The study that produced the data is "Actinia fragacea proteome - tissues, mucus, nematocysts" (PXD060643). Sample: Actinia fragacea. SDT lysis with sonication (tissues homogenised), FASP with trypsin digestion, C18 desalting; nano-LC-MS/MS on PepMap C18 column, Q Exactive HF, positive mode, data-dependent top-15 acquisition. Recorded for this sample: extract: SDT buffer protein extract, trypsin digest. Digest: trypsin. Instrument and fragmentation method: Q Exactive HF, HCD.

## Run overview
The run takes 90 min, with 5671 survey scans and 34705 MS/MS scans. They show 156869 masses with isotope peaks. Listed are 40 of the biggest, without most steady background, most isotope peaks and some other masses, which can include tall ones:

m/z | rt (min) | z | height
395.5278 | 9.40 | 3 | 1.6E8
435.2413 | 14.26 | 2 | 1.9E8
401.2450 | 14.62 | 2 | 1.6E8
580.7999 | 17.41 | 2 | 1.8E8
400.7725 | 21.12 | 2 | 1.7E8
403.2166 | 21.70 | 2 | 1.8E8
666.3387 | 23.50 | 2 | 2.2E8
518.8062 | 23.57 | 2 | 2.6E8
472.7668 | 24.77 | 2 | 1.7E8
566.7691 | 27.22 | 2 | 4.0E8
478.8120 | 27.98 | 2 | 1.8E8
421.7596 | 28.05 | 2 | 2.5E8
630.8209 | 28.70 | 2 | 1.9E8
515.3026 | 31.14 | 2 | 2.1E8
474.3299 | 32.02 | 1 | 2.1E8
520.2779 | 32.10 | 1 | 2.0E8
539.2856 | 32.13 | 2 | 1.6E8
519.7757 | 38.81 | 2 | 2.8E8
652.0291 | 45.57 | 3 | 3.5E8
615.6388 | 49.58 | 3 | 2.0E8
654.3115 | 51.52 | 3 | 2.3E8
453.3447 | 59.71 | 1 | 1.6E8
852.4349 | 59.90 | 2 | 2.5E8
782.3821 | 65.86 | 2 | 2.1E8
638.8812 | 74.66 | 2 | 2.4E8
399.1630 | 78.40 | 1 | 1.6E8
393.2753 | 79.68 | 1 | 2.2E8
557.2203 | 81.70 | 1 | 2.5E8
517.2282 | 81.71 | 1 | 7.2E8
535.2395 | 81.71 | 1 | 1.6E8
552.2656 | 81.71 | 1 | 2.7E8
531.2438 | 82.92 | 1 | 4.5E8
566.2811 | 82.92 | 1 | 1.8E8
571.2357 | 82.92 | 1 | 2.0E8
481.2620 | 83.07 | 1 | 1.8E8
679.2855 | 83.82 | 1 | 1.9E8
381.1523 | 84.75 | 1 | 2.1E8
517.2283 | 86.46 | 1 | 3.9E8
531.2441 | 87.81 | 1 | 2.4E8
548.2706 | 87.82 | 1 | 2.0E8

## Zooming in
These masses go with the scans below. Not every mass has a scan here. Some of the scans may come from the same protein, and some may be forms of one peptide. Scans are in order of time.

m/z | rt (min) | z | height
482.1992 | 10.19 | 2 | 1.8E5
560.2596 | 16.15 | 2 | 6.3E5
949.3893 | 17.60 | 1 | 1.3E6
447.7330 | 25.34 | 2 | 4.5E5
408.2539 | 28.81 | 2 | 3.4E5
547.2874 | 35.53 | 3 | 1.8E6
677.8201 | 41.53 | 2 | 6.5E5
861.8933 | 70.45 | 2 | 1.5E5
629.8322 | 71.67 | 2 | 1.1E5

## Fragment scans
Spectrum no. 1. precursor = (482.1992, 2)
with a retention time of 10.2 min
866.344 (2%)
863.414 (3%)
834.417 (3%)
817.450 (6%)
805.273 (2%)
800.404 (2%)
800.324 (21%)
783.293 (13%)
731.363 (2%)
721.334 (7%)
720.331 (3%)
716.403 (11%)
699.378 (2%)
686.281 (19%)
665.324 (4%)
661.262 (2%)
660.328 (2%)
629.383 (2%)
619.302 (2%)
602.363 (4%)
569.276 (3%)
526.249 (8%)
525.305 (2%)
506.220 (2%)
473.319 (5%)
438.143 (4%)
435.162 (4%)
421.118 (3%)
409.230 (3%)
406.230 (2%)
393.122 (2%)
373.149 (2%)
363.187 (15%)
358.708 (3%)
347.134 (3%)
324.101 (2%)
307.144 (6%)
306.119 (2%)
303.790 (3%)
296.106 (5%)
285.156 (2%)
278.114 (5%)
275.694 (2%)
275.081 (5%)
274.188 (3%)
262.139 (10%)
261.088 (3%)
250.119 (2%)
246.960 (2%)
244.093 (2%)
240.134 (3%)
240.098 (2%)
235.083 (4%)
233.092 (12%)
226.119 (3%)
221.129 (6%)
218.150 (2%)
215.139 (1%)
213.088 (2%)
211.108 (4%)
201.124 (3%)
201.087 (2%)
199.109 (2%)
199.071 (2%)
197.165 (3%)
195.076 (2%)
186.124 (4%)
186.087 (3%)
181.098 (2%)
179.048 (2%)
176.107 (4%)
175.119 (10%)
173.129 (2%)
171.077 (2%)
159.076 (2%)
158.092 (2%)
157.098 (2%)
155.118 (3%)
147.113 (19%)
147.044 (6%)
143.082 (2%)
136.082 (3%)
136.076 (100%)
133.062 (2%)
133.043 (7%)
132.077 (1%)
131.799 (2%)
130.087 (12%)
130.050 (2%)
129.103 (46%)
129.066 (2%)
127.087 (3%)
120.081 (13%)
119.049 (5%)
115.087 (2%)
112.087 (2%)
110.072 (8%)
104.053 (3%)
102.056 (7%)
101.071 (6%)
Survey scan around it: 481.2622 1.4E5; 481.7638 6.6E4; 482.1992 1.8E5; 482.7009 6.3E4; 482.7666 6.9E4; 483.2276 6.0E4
Candidate: YNC(+57.02)YTDK
Posterior probability: 99%
Protein: Uncharacterized protein LOC116302910 (LOC116302910, A0A6P8INU6, Actinia tenebrosa)
Fragment ions:
| m/z | ion |
|---|---|
| 147.11 | y_1 |
| 262.14 | y_2 |
| 363.19 | y_3 |
| 526.25 | y_4 |
| 686.28 | y_5 |
| 800.32 | y_6 |
| 278.11 | b_2 |
| 438.14 | b_3 |
| 129.10 | y_1-H2O |
| 130.09 | y_1-NH3 |
| 783.29 | y_6-NH3 |
| 261.09 | b_2-NH3 |
| 421.12 | b_3-NH3 |
| 250.12 | a_2 |
| 275.08 | int. NC(+57.02) |
| 296.11 | int. C(+57.02)Y-CO |
| 324.10 | int. C(+57.02)Y |
| 133.04 | imm(C(cam)) |
| 136.08 | imm(Y) |

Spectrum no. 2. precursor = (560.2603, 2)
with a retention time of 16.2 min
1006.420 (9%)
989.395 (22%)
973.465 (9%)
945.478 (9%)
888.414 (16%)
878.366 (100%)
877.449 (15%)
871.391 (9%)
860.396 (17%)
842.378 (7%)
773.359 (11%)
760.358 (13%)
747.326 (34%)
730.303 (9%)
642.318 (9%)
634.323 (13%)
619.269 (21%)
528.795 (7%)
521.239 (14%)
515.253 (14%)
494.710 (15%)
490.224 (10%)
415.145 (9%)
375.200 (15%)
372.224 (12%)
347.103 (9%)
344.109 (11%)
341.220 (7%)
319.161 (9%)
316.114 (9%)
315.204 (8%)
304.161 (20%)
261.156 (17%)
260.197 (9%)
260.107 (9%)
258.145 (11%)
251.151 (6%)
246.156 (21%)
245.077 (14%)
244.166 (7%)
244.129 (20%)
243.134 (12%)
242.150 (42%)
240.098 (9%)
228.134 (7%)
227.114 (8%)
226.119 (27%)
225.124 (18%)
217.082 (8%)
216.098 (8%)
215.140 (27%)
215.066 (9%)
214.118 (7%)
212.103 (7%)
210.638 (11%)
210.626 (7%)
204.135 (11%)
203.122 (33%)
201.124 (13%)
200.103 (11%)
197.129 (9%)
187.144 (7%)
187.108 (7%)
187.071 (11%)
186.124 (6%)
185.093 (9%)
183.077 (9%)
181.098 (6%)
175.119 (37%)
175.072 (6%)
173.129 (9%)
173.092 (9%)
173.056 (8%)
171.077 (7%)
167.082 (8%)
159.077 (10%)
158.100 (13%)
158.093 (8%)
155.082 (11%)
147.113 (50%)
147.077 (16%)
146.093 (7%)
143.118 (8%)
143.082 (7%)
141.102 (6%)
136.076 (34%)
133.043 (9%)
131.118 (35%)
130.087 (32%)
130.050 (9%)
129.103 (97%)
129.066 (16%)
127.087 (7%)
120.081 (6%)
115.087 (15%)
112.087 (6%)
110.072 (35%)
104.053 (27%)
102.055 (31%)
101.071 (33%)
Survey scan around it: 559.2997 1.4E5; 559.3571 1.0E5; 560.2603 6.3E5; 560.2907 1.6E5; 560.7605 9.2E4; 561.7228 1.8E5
Candidate: IQMQEDEAR
Posterior probability: 99%
Protein: Membrane-associated guanylate kinase, WW and PDZ domain-containing protein 3-like (LOC116295259, A0A6P8HTZ1, Actinia tenebrosa)
Fragment ions:
| m/z | ion |
|---|---|
| 175.12 | y_1 |
| 246.16 | y_2 |
| 375.20 | y_3 |
| 490.22 | y_4 |
| 619.27 | y_5 |
| 747.33 | y_6 |
| 878.37 | y_7 |
| 1006.42 | y_8 |
| 242.15 | b_2 |
| 158.09 | y_1-NH3 |
| 730.30 | y_6-NH3 |
| 989.40 | y_8-NH3 |
| 494.71 | y_8-H2O++ |
| 225.12 | b_2-NH3 |
| 316.11 | int. DEA |
| 101.07 | imm(Q) |
| 102.06 | imm(E) |
| 104.05 | imm(M) |
| 112.09 | imm(R-NH3) |

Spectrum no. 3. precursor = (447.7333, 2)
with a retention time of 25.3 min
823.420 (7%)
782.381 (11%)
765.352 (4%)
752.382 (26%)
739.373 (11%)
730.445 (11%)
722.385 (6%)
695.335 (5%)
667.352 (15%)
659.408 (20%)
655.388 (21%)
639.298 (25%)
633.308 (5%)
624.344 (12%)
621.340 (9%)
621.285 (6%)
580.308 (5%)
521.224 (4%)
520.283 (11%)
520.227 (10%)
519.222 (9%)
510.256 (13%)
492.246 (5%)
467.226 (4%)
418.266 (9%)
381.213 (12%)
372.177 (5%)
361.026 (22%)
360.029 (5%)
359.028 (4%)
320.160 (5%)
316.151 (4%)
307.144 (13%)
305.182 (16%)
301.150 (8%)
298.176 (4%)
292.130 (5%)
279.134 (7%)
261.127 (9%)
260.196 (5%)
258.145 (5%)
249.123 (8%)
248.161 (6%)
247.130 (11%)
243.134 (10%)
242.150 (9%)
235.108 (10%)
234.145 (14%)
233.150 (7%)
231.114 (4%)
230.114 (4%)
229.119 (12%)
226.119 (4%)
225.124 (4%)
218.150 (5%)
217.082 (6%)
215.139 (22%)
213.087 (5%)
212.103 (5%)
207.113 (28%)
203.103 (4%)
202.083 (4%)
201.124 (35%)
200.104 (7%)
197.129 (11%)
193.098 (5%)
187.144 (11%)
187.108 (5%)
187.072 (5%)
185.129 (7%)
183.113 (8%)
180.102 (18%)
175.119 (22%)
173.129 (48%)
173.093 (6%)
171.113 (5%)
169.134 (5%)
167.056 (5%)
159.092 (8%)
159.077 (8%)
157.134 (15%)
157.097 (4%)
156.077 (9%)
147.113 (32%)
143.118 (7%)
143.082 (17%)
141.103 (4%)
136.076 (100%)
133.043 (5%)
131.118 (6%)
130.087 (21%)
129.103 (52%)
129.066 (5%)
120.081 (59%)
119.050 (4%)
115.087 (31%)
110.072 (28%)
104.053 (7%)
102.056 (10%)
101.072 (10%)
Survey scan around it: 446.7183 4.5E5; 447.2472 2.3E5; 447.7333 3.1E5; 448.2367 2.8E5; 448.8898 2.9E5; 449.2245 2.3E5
Candidate: AALEEFSK
Posterior probability: 99%
Protein: SWI/SNF complex subunit SMARCC2-like (LOC116287162, A0A6P8H2M2, Actinia tenebrosa)
Fragment ions:
| m/z | ion |
|---|---|
| 147.11 | y_1 |
| 234.15 | y_2 |
| 381.21 | y_3 |
| 510.26 | y_4 |
| 639.30 | y_5 |
| 752.38 | y_6 |
| 823.42 | y_7 |
| 143.08 | b_2 |
| 129.10 | y_1-H2O |
| 130.09 | y_1-NH3 |
| 492.25 | y_4-H2O |
| 621.29 | y_5-H2O |
| 115.09 | a_2 |
| 372.18 | int. LEE |
| 102.06 | imm(E) |
| 120.08 | imm(F) |

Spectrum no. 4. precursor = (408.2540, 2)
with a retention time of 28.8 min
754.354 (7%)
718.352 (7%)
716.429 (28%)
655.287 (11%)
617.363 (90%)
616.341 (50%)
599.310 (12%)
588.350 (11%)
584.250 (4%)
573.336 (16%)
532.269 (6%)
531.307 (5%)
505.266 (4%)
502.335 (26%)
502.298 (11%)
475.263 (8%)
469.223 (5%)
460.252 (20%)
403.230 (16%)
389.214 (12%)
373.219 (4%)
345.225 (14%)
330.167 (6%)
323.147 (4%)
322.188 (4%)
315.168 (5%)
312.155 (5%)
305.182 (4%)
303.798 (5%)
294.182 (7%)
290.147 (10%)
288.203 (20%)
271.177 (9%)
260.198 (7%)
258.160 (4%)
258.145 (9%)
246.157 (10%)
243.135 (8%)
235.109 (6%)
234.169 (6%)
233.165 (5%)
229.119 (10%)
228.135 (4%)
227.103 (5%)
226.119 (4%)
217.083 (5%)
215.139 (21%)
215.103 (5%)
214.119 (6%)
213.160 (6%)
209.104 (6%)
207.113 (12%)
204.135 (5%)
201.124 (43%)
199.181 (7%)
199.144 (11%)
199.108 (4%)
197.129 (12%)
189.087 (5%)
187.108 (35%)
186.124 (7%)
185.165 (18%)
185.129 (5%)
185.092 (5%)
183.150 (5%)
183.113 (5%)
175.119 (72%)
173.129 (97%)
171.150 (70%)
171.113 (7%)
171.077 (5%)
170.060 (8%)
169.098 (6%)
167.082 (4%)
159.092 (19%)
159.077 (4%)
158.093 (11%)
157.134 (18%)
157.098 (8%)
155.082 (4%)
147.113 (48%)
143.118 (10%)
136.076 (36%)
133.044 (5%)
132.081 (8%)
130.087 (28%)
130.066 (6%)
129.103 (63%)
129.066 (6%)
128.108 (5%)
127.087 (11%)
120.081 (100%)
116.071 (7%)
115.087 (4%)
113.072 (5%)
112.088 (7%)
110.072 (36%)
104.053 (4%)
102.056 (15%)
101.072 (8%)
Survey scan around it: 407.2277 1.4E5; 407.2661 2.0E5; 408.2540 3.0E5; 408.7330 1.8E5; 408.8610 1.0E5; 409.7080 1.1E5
Candidate: VVDTILR
Posterior probability: 65%
Protein: ubiquitinyl hydrolase 1 (LOC116305285, A0A6P8IYJ3, Actinia tenebrosa), if the peptide is right
Fragment ions:
| m/z | ion |
|---|---|
| 175.12 | y_1 |
| 288.20 | y_2 |
| 502.34 | y_4 |
| 617.36 | y_5 |
| 716.43 | y_6 |
| 199.14 | b_2 |
| 158.09 | y_1-NH3 |
| 271.18 | y_2-NH3 |
| 171.15 | a_2 |
| 312.16 | int. DTI-H2O |
| 330.17 | int. DTI |
| 112.09 | imm(R-NH3) |

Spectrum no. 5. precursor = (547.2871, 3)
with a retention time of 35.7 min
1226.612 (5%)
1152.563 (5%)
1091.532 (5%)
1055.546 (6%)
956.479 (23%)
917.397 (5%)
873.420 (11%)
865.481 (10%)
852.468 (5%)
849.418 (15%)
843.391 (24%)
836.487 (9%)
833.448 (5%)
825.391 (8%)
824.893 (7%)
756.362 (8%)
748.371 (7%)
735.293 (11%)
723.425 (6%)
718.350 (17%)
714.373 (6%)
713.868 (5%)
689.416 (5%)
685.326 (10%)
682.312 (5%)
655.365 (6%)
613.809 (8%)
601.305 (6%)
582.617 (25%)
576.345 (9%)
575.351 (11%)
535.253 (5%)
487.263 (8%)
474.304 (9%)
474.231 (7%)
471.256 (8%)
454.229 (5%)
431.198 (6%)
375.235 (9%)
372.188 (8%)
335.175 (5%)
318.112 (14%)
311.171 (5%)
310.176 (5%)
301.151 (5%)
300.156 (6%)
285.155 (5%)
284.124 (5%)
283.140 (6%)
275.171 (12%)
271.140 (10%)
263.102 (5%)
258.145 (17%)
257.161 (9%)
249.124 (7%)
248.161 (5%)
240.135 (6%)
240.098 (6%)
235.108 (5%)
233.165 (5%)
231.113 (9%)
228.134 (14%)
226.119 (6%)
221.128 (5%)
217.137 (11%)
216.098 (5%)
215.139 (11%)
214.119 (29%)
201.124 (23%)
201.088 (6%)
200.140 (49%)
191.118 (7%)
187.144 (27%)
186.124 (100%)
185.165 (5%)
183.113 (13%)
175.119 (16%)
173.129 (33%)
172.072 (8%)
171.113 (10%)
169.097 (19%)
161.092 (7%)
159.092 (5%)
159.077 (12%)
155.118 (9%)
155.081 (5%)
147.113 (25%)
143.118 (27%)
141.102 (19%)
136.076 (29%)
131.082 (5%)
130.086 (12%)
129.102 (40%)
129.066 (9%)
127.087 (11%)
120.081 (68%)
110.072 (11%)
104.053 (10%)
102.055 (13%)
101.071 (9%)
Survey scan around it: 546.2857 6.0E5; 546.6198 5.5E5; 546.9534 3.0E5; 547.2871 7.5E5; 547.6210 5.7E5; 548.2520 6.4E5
Candidate: NVSLGNVLSAHSADQK
Posterior probability: 99%
Protein: Dipeptidyl peptidase 3 (LOC116306260, A0A6P8IXL7, Actinia tenebrosa)
Fragment ions:
| m/z | ion |
|---|---|
| 147.11 | y_1 |
| 275.17 | y_2 |
| 685.33 | y_6 |
| 756.36 | y_7 |
| 843.39 | y_8 |
| 956.48 | y_9 |
| 1055.55 | y_10 |
| 1226.61 | y_12 |
| 613.81 | y_12++ |
| 713.87 | y_14++ |
| 214.12 | b_2 |
| 301.15 | b_3 |
| 471.26 | b_5 |
| 129.10 | y_1-H2O |
| 130.09 | y_1-NH3 |
| 257.16 | y_2-H2O |
| 258.15 | y_2-NH3 |
| 372.19 | y_3-H2O |
| 825.39 | y_8-H2O |
| 1152.56 | y_11-NH3 |
| 283.14 | b_3-H2O |
| 284.12 | b_3-NH3 |
| 454.23 | b_5-NH3 |
| 186.12 | a_2 |
| 271.14 | int. GNV |
| 285.16 | int. LGN |
| 101.07 | imm(Q) |
| 110.07 | imm(H) |
| 714.37 | y_14++ iso1 |

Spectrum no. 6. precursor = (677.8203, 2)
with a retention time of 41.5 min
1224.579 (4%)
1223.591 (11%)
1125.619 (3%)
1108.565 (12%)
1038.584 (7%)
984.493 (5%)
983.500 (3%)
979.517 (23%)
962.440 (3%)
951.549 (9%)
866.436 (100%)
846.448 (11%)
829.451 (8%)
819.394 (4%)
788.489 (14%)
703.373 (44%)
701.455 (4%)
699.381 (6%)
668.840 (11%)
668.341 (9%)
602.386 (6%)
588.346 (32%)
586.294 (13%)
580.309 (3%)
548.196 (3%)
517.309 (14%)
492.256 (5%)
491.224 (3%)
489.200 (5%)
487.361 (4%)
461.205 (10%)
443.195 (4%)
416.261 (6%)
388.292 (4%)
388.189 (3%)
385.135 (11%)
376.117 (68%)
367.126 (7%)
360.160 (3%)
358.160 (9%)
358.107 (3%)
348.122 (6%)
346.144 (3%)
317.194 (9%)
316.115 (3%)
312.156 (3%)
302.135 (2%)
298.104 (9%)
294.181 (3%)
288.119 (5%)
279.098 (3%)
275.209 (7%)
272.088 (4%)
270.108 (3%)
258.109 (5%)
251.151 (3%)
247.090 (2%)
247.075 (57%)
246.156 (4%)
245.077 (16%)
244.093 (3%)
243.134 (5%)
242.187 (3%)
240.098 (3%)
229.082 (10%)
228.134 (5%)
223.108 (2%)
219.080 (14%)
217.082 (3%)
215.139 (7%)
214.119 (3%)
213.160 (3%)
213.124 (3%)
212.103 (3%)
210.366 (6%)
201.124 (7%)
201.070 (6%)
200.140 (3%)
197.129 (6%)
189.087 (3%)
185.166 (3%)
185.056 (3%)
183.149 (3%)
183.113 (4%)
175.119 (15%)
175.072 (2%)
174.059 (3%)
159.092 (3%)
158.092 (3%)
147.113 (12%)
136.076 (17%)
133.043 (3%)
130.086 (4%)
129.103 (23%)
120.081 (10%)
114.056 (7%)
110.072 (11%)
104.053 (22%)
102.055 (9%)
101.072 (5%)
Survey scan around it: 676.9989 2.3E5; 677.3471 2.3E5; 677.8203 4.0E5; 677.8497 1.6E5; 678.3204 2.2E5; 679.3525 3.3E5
Candidate: MDEIYDATVAAR
Posterior probability: 99%
Protein: Uncharacterized protein LOC116302910 (LOC116302910, A0A6P8INU6, Actinia tenebrosa)
Fragment ions:
| m/z | ion |
|---|---|
| 175.12 | y_1 |
| 246.16 | y_2 |
| 317.19 | y_3 |
| 416.26 | y_4 |
| 517.31 | y_5 |
| 588.35 | y_6 |
| 703.37 | y_7 |
| 866.44 | y_8 |
| 979.52 | y_9 |
| 1108.57 | y_10 |
| 1223.59 | y_11 |
| 247.08 | b_2 |
| 376.12 | b_3 |
| 489.20 | b_4 |
| 158.09 | y_1-NH3 |
| 358.11 | b_3-H2O |
| 219.08 | a_2 |
| 348.12 | a_3 |
| 461.21 | a_4 |
| 183.11 | int. TV-H2O |
| 201.12 | int. TV |
| 215.14 | int. EI-CO |
| 217.08 | int. DE-CO |
| 243.13 | int. EI |
| 245.08 | int. DE |
| 270.11 | int. DAT-H2O |
| 279.10 | int. YD |
| 288.12 | int. DAT |
| 358.16 | int. DEI |
| 102.06 | imm(E) |
| 104.05 | imm(M) |
| 136.08 | imm(Y) |

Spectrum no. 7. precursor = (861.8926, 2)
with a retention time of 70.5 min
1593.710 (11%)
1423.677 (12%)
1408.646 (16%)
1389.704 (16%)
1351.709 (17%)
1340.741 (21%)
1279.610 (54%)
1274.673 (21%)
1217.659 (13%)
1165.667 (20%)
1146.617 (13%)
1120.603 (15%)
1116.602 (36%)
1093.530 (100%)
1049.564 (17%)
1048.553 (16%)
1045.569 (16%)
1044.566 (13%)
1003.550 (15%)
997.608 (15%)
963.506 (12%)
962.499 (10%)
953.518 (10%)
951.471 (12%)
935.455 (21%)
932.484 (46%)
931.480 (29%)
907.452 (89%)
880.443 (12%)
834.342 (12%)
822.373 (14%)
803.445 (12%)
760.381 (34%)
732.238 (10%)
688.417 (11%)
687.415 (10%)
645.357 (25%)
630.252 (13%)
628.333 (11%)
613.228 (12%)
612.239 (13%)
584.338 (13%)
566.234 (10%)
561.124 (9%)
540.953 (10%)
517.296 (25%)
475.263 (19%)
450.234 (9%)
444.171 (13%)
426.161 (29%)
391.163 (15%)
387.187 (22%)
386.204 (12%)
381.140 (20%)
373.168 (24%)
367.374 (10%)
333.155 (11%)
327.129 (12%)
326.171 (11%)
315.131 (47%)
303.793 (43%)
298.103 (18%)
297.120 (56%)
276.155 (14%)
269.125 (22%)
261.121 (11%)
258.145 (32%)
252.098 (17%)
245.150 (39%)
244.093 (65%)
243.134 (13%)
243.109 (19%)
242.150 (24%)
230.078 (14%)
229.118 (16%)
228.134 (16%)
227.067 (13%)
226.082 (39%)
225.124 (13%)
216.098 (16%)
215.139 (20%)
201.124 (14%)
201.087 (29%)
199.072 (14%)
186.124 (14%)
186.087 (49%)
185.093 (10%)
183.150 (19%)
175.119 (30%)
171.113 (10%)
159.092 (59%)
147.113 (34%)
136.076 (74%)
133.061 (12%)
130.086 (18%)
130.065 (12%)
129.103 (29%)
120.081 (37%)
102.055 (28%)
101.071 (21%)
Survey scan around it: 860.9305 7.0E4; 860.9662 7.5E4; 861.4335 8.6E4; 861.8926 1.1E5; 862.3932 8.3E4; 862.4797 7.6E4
Candidate: none found

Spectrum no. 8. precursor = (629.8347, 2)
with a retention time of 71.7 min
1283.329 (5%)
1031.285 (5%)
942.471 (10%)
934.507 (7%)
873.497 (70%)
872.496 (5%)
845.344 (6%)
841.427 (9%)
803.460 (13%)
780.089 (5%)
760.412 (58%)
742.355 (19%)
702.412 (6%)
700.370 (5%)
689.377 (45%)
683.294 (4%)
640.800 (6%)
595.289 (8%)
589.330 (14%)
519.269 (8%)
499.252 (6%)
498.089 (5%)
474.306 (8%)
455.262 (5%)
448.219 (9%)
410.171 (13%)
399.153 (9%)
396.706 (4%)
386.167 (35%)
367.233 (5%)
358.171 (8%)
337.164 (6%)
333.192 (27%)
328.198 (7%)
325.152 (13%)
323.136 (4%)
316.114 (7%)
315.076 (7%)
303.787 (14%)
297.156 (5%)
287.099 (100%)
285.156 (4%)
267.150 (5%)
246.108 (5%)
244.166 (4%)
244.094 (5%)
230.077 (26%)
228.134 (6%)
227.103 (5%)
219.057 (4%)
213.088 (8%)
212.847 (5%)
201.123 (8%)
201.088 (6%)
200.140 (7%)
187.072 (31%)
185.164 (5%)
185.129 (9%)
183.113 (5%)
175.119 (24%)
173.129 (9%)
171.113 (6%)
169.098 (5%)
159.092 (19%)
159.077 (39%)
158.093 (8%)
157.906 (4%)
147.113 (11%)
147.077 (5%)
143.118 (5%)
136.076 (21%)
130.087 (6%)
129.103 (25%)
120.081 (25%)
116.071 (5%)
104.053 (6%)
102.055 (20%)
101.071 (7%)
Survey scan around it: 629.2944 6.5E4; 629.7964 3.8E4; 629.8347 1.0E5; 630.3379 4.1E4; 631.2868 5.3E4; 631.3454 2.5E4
Candidate: none found

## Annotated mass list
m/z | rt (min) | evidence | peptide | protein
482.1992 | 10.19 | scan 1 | YNC(+57.02)YTDK | Uncharacterized protein LOC116302910 (A0A6P8INU6)
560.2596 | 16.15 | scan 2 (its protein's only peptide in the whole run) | IQMQEDEAR | Membrane-associated guanylate kinase, WW and PDZ domain-containing protein 3-like (A0A6P8HTZ1) (rests on one peptide)
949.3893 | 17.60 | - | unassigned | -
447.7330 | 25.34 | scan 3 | AALEEFSK | SWI/SNF complex subunit SMARCC2-like (A0A6P8H2M2)
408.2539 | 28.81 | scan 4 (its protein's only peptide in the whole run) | VVDTILR (uncertain) | ubiquitinyl hydrolase 1 (A0A6P8IYJ3), if the peptide is right (rests on one peptide)
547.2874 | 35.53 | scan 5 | NVSLGNVLSAHSADQK | Dipeptidyl peptidase 3 (A0A6P8IXL7)
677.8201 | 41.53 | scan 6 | MDEIYDATVAAR | Uncharacterized protein LOC116302910 (A0A6P8INU6)
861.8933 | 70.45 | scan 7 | unassigned | -
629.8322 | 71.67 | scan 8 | unassigned | -

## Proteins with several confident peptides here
- Scans 1 and 6: 2 peptides of Uncharacterized protein LOC116302910 (LOC116302910, A0A6P8INU6, Actinia tenebrosa). These scans cover residues 8-19 and 104-110 of its 264 residues.